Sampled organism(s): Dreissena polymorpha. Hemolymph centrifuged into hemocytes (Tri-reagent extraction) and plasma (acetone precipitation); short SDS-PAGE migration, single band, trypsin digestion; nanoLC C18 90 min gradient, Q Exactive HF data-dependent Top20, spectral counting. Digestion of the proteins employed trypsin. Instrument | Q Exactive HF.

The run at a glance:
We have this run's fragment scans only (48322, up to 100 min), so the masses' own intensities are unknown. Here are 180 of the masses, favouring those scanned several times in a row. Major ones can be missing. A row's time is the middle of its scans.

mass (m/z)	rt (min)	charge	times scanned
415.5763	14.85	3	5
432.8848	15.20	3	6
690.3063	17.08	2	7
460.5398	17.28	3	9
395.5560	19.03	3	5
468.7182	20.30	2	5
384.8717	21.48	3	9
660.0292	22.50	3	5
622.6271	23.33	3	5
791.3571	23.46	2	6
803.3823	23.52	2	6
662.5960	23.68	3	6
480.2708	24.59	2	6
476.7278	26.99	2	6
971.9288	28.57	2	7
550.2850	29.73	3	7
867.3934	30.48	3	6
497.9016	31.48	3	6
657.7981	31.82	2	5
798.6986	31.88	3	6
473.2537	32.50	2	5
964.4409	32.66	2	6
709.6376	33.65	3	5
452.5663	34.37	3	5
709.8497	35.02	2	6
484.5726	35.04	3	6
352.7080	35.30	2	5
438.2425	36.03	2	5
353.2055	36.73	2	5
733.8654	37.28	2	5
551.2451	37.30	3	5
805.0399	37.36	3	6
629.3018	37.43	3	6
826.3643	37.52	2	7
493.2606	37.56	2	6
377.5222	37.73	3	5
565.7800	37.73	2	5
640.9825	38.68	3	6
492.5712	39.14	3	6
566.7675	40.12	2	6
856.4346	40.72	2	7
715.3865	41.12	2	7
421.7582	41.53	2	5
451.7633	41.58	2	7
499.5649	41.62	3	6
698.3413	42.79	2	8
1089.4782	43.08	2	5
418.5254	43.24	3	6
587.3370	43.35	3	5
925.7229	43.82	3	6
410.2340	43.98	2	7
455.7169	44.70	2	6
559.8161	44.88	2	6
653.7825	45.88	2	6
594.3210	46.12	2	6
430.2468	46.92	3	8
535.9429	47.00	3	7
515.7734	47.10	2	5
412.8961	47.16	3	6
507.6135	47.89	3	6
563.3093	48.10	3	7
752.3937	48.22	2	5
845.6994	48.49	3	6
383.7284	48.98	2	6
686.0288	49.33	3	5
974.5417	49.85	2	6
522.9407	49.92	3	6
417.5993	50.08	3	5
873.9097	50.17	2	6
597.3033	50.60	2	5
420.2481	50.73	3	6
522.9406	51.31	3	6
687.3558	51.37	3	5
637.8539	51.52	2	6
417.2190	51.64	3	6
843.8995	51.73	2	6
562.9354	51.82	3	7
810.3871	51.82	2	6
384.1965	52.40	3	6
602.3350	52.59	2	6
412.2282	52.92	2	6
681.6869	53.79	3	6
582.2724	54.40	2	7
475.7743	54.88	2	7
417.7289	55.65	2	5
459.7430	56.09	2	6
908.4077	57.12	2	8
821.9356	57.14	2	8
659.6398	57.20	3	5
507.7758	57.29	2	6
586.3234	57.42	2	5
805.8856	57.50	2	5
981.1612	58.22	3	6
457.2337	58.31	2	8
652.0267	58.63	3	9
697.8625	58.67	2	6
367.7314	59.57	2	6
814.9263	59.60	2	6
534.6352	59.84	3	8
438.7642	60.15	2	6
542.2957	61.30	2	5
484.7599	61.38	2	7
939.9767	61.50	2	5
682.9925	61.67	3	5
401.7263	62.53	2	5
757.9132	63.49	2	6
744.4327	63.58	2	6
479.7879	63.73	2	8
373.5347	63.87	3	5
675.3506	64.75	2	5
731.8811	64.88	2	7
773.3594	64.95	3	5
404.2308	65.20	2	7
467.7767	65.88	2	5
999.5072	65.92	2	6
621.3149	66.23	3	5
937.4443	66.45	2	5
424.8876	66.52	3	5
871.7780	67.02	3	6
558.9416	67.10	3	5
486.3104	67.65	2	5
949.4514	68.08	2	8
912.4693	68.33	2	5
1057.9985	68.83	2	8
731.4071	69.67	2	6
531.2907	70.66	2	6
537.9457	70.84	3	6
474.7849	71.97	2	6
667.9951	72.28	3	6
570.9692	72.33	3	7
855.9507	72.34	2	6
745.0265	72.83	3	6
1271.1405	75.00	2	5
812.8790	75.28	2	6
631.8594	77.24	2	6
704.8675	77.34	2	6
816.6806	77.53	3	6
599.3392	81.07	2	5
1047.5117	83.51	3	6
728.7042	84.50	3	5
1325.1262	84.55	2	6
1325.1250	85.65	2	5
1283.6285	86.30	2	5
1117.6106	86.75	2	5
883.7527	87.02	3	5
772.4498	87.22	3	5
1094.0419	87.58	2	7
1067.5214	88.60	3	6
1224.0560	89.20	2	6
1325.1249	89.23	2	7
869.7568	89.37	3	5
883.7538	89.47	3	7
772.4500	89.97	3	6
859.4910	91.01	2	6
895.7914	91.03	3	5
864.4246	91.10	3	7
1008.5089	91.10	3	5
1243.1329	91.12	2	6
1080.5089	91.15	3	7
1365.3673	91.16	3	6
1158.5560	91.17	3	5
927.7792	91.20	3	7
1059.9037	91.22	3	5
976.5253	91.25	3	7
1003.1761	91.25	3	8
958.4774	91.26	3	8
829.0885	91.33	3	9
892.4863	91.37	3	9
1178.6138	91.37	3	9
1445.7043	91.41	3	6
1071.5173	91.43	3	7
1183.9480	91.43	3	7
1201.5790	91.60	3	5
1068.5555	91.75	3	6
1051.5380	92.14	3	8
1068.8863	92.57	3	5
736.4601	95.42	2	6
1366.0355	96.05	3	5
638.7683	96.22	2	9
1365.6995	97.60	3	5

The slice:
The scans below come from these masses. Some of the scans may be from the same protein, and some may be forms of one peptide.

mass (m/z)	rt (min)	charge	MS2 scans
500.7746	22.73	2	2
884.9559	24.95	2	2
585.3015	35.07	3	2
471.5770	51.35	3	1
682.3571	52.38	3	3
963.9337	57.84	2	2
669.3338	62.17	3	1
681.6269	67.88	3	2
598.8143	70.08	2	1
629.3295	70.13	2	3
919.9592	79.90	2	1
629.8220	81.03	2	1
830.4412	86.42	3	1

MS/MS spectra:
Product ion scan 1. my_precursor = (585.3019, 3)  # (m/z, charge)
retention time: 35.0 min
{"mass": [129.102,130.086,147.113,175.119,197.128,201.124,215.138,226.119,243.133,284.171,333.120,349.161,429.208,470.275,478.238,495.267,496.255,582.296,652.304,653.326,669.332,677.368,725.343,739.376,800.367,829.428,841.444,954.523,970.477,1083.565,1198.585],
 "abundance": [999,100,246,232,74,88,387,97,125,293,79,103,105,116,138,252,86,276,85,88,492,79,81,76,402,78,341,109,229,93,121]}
Fragment matches:
147.113 y1 +K
284.171 y2 +H
495.267 y4 +PN
582.296 y5 +S
669.332 y6 +S
800.367 y7 +M
970.477 y9 +GI
1083.565 y10 +L
1198.585 y11 +D
243.133 b2 +IQ[Deamidated]
841.444 b8
954.523 b9 +I
129.102 y1-H2O
130.086 y1-NH3
478.238 y4-NH3
652.304 y6-NH3
653.326 b6-H2O
215.138 a2
349.161 int. PNH
429.208 int. ANKD
Hits:
1. IQ[Deamidated]ANKDLGIMSSPNHK | 95%
From: Uncharacterized protein (DPMN_117771, A0A9D4JPL9)

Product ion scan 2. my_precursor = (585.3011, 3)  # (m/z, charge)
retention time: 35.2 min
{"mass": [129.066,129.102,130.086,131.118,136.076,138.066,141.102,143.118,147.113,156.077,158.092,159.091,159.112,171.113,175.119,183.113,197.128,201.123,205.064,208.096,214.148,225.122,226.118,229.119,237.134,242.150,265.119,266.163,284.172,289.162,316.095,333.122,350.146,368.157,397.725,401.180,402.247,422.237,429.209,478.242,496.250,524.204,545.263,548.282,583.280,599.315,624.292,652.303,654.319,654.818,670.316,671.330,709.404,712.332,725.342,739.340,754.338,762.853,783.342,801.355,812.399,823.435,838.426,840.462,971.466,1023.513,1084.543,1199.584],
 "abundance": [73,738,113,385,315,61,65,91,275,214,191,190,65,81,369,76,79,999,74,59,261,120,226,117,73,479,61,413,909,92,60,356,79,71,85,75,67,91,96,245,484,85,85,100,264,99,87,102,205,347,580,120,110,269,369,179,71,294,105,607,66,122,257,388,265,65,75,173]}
Fragment matches:
147.113 y1 +K
284.172 y2 +H
496.250 y4 +PN[Deamidated]
583.280 y5 +S
670.316 y6 +S
801.355 y7 +M
401.180 y7++
971.466 y9 +GI
1084.543 y10 +L
1199.584 y11 +D
242.150 b2 +IQ
840.462 b8
129.102 y1-H2O
130.086 y1-NH3
266.163 y2-H2O
478.242 y4-H2O
652.303 y6-H2O
783.342 y7-H2O
812.399 y15-NH3++
225.122 b2-NH3
823.435 b8-NH3
350.146 int. PN[Deamidated]H
429.209 int. ANKD
Hits:
1. IQANKDLGIMSSPN[Deamidated]HK | 98%
From: Uncharacterized protein (DPMN_117771, A0A9D4JPL9)

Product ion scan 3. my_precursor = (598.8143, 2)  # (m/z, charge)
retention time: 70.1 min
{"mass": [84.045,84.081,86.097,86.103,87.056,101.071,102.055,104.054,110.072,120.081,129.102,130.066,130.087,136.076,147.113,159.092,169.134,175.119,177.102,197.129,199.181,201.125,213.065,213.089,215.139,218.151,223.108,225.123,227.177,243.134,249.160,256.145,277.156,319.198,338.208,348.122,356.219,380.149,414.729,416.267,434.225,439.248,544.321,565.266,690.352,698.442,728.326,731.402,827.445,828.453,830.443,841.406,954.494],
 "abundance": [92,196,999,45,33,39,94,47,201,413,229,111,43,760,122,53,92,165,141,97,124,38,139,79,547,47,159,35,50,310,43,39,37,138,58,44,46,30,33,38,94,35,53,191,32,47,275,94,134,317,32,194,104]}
Fragment matches:
147.113 y1 +K
218.151 y2 +A
319.198 y3 +T
434.225 y4 +D
565.266 y5 +M
728.326 y6 +Y
841.406 y7 +L
954.494 y8 +L
243.134 b2 +EL
356.219 b3 +L
129.102 y1-H2O
130.087 y1-NH3
201.125 y2-NH3
225.123 b2-H2O
338.208 b3-H2O
102.055 a1
215.139 a2
199.181 int. LL-CO
227.177 int. LL
249.160 int. LY-CO
277.156 int. LY
348.122 int. MDT
84.045 immonium E-H2O
84.081 immonium K-NH3
86.097 immonium L/I
104.054 immonium M
136.076 immonium Y
Hits:
1. ELLLYMDTAK | 99%
From: Uncharacterized protein (DPMN_117771, A0A9D4JPL9)

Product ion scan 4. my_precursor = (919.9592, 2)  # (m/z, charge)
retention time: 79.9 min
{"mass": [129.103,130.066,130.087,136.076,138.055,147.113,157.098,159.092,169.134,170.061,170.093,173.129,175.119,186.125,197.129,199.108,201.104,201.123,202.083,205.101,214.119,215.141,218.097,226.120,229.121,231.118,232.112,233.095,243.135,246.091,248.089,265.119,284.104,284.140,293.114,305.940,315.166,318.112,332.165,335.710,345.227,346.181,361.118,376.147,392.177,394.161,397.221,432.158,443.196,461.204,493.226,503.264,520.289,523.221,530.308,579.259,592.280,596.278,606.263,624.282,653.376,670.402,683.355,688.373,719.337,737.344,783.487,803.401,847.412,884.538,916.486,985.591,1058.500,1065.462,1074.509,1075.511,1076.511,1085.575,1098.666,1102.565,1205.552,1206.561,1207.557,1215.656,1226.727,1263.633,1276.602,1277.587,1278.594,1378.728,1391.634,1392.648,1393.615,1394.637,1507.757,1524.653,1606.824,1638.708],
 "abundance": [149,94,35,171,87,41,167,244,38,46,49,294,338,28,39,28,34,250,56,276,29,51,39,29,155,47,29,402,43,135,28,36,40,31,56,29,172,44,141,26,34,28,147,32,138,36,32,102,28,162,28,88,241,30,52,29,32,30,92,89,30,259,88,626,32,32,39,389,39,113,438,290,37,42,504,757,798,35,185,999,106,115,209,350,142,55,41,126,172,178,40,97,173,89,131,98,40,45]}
Fragment matches:
175.119 y1 +R
345.227 y3 +GI
530.308 y5 +GQ
688.373 y7 +GT
803.401 y8 +D
916.486 y9 +I
1102.565 y10 +W
1215.656 y11 +I
1378.728 y12 +Y
1507.757 y13 +E
1606.824 y14 +V
233.095 b2 +TM
332.165 b3 +V
461.204 b4 +E
443.196 b4-H2O
606.263 b5-H2O
719.337 b6-H2O
205.101 a2
523.221 int. MVEY
592.280 int. EYIW
136.076 immonium Y
159.092 immonium W
Hits:
1. TMVEYIWIDGTGQGIR | 99%
From: Glutamine synthetase (DPMN_150788, A0A9D4J6N6)

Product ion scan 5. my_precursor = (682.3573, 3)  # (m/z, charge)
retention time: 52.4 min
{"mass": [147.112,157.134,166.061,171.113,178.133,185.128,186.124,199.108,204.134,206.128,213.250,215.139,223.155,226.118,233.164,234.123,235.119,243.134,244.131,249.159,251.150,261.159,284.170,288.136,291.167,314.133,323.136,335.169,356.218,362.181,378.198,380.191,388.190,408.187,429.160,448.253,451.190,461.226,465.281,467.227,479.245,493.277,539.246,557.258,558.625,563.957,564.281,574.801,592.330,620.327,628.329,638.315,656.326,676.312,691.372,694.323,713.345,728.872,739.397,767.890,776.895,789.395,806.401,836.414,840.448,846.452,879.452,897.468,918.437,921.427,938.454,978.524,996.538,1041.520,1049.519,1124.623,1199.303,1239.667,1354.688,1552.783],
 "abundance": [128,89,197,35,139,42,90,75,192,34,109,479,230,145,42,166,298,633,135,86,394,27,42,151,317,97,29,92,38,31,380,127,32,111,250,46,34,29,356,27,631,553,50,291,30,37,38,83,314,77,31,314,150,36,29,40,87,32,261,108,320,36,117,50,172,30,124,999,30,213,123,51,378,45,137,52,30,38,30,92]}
Fragment matches:
147.112 y1 +K
204.134 y2 +G
291.167 y3 +S
378.198 y4 +S
479.245 y5 +T
592.330 y6 +I
739.397 y7 +F
840.448 y8 +T
897.468 y9 +G
996.538 y10 +V
1124.623 y11 +K
1239.667 y12 +D
620.327 y12++
1354.688 y13 +D
1552.783 y15 +PT
776.895 y15++
563.957 y16+++ +H
243.134 b2 +LE
356.218 b3 +I
493.277 b4 +H
691.372 b6 +PT
806.401 b7 +D
921.427 b8 +D
1049.519 b9 +K
574.801 b10++ +V
186.124 y2-H2O
879.452 y9-H2O
978.524 y10-H2O
767.890 y15-H2O++
836.414 y16-H2O++
215.139 a2
465.281 a4
171.113 int. PT-CO
199.108 int. PT
223.155 int. IH-CO
233.164 int. FI-CO
235.119 int. HP
244.131 int. DK
251.150 int. IH
261.159 int. FI
314.133 int. PTD
362.181 int. EIH-H2O
380.191 int. EIH
429.160 int. PTDD
451.190 int. HPTD
557.258 int. PTDDK
656.326 int. PTDDKV
Hits:
1. LEIHPTDDKVGTFITSSGK | 99%
From: Uncharacterized protein (DPMN_117771, A0A9D4JPL9)

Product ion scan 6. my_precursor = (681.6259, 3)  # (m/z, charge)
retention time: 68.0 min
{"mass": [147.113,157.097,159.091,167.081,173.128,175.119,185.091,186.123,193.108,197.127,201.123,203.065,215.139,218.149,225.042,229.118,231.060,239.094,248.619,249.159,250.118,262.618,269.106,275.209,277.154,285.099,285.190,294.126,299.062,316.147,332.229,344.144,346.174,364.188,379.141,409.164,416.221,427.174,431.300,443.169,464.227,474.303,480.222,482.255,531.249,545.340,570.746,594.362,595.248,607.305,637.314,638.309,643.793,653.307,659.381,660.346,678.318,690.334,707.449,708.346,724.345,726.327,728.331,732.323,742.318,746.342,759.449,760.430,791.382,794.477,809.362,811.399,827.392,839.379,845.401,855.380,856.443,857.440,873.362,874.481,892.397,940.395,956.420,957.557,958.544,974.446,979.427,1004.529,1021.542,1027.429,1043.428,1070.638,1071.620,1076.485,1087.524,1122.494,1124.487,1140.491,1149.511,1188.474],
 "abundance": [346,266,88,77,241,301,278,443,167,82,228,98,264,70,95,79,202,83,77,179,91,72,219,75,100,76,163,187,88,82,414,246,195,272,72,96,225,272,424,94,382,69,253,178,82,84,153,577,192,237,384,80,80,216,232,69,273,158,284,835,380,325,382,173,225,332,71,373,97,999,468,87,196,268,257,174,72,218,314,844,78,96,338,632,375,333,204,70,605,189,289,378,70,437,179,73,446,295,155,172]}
Fragment matches:
175.119 y1 +R
480.222 y4 +SM[Oxidation]A
595.248 y5 +D
742.318 y6 +F
873.362 y7 +M
1188.474 y10 +PSM
269.106 b2 +HM
427.174 b4 +AS
262.618 b5++ +P
637.314 b6 +L
708.346 b7 +A
855.380 b8 +M[Oxidation]
416.221 y4-CH4SO
531.249 y5-CH4SO
678.318 y6-CH4SO
809.362 y7-CH4SO
940.395 y8-CH4SO
1027.429 y9-CH4SO
1124.487 y10-CH4SO
409.164 b4-H2O
690.334 b7-H2O
791.382 b8-CH4SO
827.392 a8
Hits:
1. HMASPLAM[Oxidation]PSMMFDSM[Oxidation]AR | 85%
2. HMASPLAMPSM[Oxidation]MFDSM[Oxidation]AR | 10%
Localization is not certain.
From: Uncharacterized protein (DPMN_117771, A0A9D4JPL9)

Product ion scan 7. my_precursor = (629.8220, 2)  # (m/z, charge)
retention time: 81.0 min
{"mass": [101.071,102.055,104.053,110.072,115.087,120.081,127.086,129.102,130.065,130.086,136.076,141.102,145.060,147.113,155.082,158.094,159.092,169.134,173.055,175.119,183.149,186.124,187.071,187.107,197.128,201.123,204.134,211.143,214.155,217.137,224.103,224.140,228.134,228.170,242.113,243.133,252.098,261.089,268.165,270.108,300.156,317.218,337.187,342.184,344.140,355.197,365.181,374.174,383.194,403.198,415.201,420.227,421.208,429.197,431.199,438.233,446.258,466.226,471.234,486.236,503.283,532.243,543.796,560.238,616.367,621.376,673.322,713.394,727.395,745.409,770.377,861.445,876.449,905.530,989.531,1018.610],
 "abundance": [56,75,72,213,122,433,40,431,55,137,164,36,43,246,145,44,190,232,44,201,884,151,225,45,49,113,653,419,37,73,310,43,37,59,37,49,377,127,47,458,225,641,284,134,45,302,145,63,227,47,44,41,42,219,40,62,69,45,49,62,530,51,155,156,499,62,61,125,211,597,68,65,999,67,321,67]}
Fragment matches:
147.113 y1 +K
204.134 y2 +G
317.218 y3 +I
446.258 y4 +E
503.283 y5 +G
616.367 y6 +L
745.409 y7 +E
876.449 y8 +M
989.531 y9 +L
543.796 y10++ +P
173.055 b2 +N[Deamidated]G
270.108 b3 +P
383.194 b4 +L
129.102 y1-H2O
130.086 y1-NH3
186.124 y2-H2O
187.107 y2-NH3
727.395 y7-H2O
252.098 b3-H2O
365.181 b4-H2O
145.060 a2
242.113 a3
355.197 a4
127.086 int. GP-CO
155.082 int. GP
183.149 int. PL-CO
187.071 int. GE
211.143 int. PL
243.133 int. EL
261.089 int. ME
268.165 int. GPL
300.156 int. ELG
342.184 int. PLM
374.174 int. LME
429.197 int. ELGE
431.199 int. MELG
102.055 immonium E
104.053 immonium M
Hits:
1. N[Deamidated]GPLMELGEIGK | 99%
From: Uncharacterized protein (DPMN_117771, A0A9D4JPL9)

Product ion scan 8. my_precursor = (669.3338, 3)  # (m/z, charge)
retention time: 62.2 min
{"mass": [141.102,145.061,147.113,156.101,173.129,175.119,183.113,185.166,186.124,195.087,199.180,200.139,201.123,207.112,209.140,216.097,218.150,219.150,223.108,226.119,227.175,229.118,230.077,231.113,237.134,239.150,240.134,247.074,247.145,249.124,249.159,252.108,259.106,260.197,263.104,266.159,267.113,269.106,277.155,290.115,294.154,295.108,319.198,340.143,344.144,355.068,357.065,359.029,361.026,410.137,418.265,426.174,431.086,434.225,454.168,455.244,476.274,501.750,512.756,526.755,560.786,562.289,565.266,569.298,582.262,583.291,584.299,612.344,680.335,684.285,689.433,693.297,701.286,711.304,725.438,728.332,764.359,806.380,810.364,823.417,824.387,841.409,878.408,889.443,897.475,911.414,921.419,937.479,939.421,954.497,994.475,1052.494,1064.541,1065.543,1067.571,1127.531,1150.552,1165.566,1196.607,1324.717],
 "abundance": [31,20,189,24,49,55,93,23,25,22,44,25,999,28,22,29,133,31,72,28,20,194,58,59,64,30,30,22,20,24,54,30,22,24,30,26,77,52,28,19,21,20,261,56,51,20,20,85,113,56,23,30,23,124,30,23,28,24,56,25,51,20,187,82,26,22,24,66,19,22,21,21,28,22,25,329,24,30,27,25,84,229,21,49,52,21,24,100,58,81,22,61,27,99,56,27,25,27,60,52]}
Relative to scan 3, this peptide measures about 809.37 Da heavier. Recurring here: scan 3's y1, y2, y3, y4, y5, y6, y7 and y8. Moved by the same mass: scan 3's b2 to 1052.494 (b9 here), b3 to 1165.566 (b10 here).
Fragment matches:
147.113 y1 +K
218.150 y2 +A
319.198 y3 +T
434.225 y4 +D
565.266 y5 +M
728.332 y6 +Y
841.409 y7 +L
954.497 y8 +L
1067.571 y9 +L
1196.607 y10 +E
1324.717 y11 +K
889.443 y15++
229.118 b2 +DL
344.144 b3 +D
810.364 b7
939.421 b8 +E
1052.494 b9 +L
526.755 b9++
1165.566 b10 +L
583.291 b10++
200.139 y2-H2O
711.304 y6-NH3
823.417 y7-H2O
824.387 y7-NH3
937.479 y8-NH3
921.419 b8-H2O
201.123 a2
199.180 int. LL-CO
227.175 int. LL
247.074 int. MD
249.159 int. LY-CO
252.108 int. NH
266.159 int. HK
277.155 int. LY
295.108 int. YM
410.137 int. YMD
454.168 int. DSNH
Hits:
1. DLDSNHKELLLYMDTAK | 99%
From: Uncharacterized protein (DPMN_117771, A0A9D4JPL9)

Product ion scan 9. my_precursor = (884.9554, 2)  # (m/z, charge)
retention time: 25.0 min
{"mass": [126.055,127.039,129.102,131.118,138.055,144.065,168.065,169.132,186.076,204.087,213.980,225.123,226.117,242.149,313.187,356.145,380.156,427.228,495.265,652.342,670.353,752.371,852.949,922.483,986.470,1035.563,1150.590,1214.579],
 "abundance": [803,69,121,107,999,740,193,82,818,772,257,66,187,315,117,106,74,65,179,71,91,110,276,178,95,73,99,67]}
Relative to scan 2, the neutral mass is about 15.01 Da heavier. The peaks in common include scan 2's b2. Moved by the same mass: that scan's y9 to 986.470, y11 to 1214.579.
Fragment matches:
495.265 y4
986.470 y9
1214.579 y11 +DL
242.149 b2 +IQ
313.187 b3 +A
427.228 b4 +N
670.353 b6 +KD
129.102 y1-H2O
752.371 y7-CH4SO
225.123 b2-NH3
652.342 b6-H2O
852.949 prec-CH4SO++
Hits:
1. IQANKDLGIM[Oxidation]SSPNHK | 90%
From: Uncharacterized protein (DPMN_117771, A0A9D4JPL9)

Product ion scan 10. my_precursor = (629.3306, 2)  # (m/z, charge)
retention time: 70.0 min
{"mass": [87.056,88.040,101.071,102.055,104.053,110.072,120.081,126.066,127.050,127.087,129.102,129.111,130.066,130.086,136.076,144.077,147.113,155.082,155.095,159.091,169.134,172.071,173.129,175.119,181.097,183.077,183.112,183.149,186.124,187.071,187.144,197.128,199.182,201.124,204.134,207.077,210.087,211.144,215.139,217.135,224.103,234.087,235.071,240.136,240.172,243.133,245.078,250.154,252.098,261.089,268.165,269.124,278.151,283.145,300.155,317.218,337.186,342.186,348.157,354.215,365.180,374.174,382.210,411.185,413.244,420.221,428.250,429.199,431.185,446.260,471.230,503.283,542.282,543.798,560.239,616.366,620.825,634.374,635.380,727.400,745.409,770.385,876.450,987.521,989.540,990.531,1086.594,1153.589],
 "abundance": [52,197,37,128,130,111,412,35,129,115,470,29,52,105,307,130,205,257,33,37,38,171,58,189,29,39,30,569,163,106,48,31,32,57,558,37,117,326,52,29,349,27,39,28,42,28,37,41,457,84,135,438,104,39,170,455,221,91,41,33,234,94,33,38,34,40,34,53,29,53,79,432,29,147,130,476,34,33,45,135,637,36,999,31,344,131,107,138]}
Against scan 7, the neutral mass is about 0.98 Da lighter. The peaks in common include that scan's y3, y4, y5, y6, y7, y8, y9 and y10++. Moved by the same mass: that scan's b2 to 172.071, b3 to 269.124, b4 to 382.210.
Fragment matches:
147.113 y1 +K
204.134 y2 +G
317.218 y3 +I
446.260 y4 +E
503.283 y5 +G
616.366 y6 +L
745.409 y7 +E
876.450 y8 +M
989.540 y9 +L
1086.594 y10 +P
543.798 y10++
172.071 b2 +NG
269.124 b3 +P
382.210 b4 +L
129.102 y1-H2O
130.086 y1-NH3
186.124 y2-H2O
428.250 y4-H2O
727.400 y7-H2O
252.098 b3-NH3
365.180 b4-NH3
87.056 a1
144.077 a2
354.215 a4
127.087 int. GP-CO
155.082 int. GP
183.149 int. PL-CO
187.071 int. GE
211.144 int. PL
215.139 int. EL-CO
243.133 int. EL
261.089 int. ME
268.165 int. GPL
300.155 int. ELG
342.186 int. PLM
374.174 int. LME
429.199 int. ELGE
471.230 int. PLME
102.055 immonium E
104.053 immonium M
Hits:
1. NGPLMELGEIGK | 99%
From: Uncharacterized protein (DPMN_117771, A0A9D4JPL9)

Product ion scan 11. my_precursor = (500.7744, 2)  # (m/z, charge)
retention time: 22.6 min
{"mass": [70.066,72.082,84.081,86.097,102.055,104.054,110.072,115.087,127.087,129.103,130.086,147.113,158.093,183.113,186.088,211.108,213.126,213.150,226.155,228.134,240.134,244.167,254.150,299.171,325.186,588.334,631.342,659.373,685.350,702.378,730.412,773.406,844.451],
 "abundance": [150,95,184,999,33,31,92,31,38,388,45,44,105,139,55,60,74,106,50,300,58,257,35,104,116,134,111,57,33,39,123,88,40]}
Fragment matches:
147.113 y1 +K
244.167 y2 +P
631.342 y5 +SEK[Carbamyl]
702.378 y6 +A
773.406 y7 +A
228.134 b2 +IN
299.171 b3 +A
129.103 y1-H2O
130.086 y1-NH3
226.155 y2-H2O
685.350 y6-NH3
211.108 b2-NH3
158.093 int. NA-CO
186.088 int. NA
70.066 immonium P
84.081 immonium K-NH3
86.097 immonium L/I
102.055 immonium E
Hits:
1. INAASEK[Carbamyl]PK | 75%
From: Uncharacterized protein (DPMN_117771, A0A9D4JPL9), if the peptide is right

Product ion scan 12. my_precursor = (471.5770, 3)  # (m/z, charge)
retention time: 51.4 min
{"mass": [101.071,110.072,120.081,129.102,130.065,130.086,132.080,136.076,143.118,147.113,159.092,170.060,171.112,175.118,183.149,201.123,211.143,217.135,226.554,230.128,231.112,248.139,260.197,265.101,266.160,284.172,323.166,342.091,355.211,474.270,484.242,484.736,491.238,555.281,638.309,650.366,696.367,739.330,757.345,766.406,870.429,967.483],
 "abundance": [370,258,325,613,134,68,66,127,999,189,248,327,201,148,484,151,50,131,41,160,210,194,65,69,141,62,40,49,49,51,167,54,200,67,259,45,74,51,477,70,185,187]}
Fragment matches:
147.113 y1 +K
284.172 y2 +H
355.211 y3 +A
555.281 y5 +EA
757.345 y7 +SD
870.429 y8 +I
967.483 y9 +P
484.242 y9++
171.112 b2 +GL
129.102 y1-H2O
130.086 y1-NH3
266.160 y2-H2O
739.330 y7-H2O
143.118 a2
183.149 int. PI-CO
201.123 int. IS
211.143 int. PI
101.071 immonium Q
110.072 immonium H
120.081 immonium F
Hits:
1. GLQFPISDEAAHK | 99%
From: ADF-H domain-containing protein (DPMN_129831, A0A9D4K0W8)

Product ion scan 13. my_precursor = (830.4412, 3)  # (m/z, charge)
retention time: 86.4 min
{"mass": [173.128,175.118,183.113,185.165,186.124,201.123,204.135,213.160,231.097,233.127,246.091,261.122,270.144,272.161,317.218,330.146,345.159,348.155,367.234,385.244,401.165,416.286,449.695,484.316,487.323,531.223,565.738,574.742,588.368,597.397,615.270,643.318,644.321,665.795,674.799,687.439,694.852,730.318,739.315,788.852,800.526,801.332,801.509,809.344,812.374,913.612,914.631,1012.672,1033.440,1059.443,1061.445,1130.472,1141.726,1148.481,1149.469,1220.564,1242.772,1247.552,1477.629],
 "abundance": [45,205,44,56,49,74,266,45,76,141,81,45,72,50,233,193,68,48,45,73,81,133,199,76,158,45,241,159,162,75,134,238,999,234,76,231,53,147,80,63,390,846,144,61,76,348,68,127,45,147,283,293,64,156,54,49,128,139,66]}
Fragment matches:
204.135 y2 +GK
317.218 y3 +L
416.286 y4 +V
487.323 y5 +A
588.368 y6 +T
687.439 y7 +V
800.526 y8 +I
913.612 y9 +I
1012.672 y10 +V
1141.726 y11 +E
1242.772 y12 +T
801.332 b7
401.165 b7++
449.695 b8++ +P
1061.445 b9 +Y
531.223 b9++
1148.481 b10 +S
574.742 b10++
1247.552 b11 +V
674.799 b12++ +T
1477.629 b13 +E
739.315 b13++
788.852 b14++ +V
186.124 y2-H2O
1130.472 b10-H2O
565.738 b10-H2O++
615.270 b11-H2O++
665.795 b12-H2O++
730.318 b13-H2O++
173.128 int. VT-CO
183.113 int. VT-H2O
185.165 int. VI-CO
201.123 int. VT
213.160 int. VI
231.097 int. TE
233.127 int. PY-CO
261.122 int. PY
272.161 int. VTA
330.146 int. PYS-H2O
348.155 int. PYS
385.244 int. IVTA
Hits:
1. RPASNC[Carbamidomethyl]DPYSVTEVIIVTAVLGK | 99%
From: Glutamine synthetase (DPMN_150788, A0A9D4J6N6)

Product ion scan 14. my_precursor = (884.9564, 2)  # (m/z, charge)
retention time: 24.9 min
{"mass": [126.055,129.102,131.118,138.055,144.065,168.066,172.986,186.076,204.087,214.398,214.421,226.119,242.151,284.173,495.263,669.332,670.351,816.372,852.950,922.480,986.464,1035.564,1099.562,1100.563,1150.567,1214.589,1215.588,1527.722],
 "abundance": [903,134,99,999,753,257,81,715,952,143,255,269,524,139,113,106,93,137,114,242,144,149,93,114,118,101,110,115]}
The same precursor as scan 9 and at about the same time. The peaks in common include scan 9's b2, b6, y4, y9 and y11.
Fragment matches:
284.173 y2 +HK
495.263 y4 +PN
669.332 y6 +SS
816.372 y7 +M[Oxidation]
986.464 y9 +GI
1099.562 y10 +L
1214.589 y11 +D
242.151 b2 +IQ
670.351 b6
1100.563 b10
129.102 y1-H2O
922.480 y9-CH4SO
1035.564 y10-CH4SO
1215.588 y11 13C
Hits:
1. IQANKDLGIM[Oxidation]SSPNHK | 99%
From: Uncharacterized protein (DPMN_117771, A0A9D4JPL9)

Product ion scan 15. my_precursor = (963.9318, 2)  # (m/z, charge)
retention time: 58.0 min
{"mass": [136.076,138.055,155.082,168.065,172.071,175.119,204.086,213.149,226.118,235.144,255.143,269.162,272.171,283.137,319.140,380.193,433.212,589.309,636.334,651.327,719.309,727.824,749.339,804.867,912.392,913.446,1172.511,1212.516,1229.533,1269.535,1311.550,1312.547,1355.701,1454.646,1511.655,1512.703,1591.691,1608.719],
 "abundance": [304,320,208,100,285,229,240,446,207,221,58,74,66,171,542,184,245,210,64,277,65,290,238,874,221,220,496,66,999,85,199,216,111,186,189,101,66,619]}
Fragment matches:
175.119 y1 +R
433.212 y4 +GSN
589.309 y6 +GV
749.339 y7 +C[Carbamidomethyl]
912.392 y8 +Y
1172.511 y10 +PY
1229.533 y11 +G
1454.646 y13 +PQ
727.824 y13++
1511.655 y14 +G
1608.719 y15 +P
804.867 y15++
172.071 b2 +NG
319.140 b3 +F
1212.516 y11-NH3
719.309 y13-NH3++
1591.691 y15-NH3
155.082 int. PG
226.118 int. PQ
283.137 int. GPQ
380.193 int. PGPQ
136.076 immonium Y
Hits:
1. NGFPGPQGPYYC[Carbamidomethyl]GVGSNR | 99%
From: Glutamine synthetase (DPMN_150788, A0A9D4J6N6)

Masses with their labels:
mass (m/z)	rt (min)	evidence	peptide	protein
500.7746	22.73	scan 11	INAASEK[Carbamyl]PK (uncertain)	Uncharacterized protein (A0A9D4JPL9), if the peptide is right
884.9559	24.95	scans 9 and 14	IQANKDLGIM[Oxidation]SSPNHK	Uncharacterized protein (A0A9D4JPL9)
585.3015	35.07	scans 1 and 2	IQANKDLGIMSSPN[Deamidated]HK	Uncharacterized protein (A0A9D4JPL9)
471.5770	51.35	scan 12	GLQFPISDEAAHK	ADF-H domain-containing protein (A0A9D4K0W8)
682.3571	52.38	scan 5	LEIHPTDDKVGTFITSSGK	Uncharacterized protein (A0A9D4JPL9)
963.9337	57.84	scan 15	NGFPGPQGPYYC[Carbamidomethyl]GVGSNR	Glutamine synthetase (A0A9D4J6N6)
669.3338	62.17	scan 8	DLDSNHKELLLYMDTAK	Uncharacterized protein (A0A9D4JPL9)
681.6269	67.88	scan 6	HMASPLAM[Oxidation]PSMMFDSM[Oxidation]AR (site uncertain)	Uncharacterized protein (A0A9D4JPL9)
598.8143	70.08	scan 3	ELLLYMDTAK	Uncharacterized protein (A0A9D4JPL9)
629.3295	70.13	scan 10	NGPLMELGEIGK	Uncharacterized protein (A0A9D4JPL9)
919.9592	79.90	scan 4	TMVEYIWIDGTGQGIR	Glutamine synthetase (A0A9D4J6N6)
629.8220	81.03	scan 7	N[Deamidated]GPLMELGEIGK	Uncharacterized protein (A0A9D4JPL9)
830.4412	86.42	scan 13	RPASNC[Carbamidomethyl]DPYSVTEVIIVTAVLGK	Glutamine synthetase (A0A9D4J6N6)

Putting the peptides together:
- Scans 1, 2, 3, 5, 6, 7, 8, 9, 10 and 14: 6 peptides of Uncharacterized protein (DPMN_117771, A0A9D4JPL9). These scans cover residues 630-647, 651-666, 723-739, 827-838 and 846-864 of its 884 residues. Scan 11 may belong here too.
- Scans 4, 13 and 15: 3 peptides of Glutamine synthetase (DPMN_150788, A0A9D4J6N6). These scans cover residues 28-43, 154-171 and 343-365 of its 365 residues.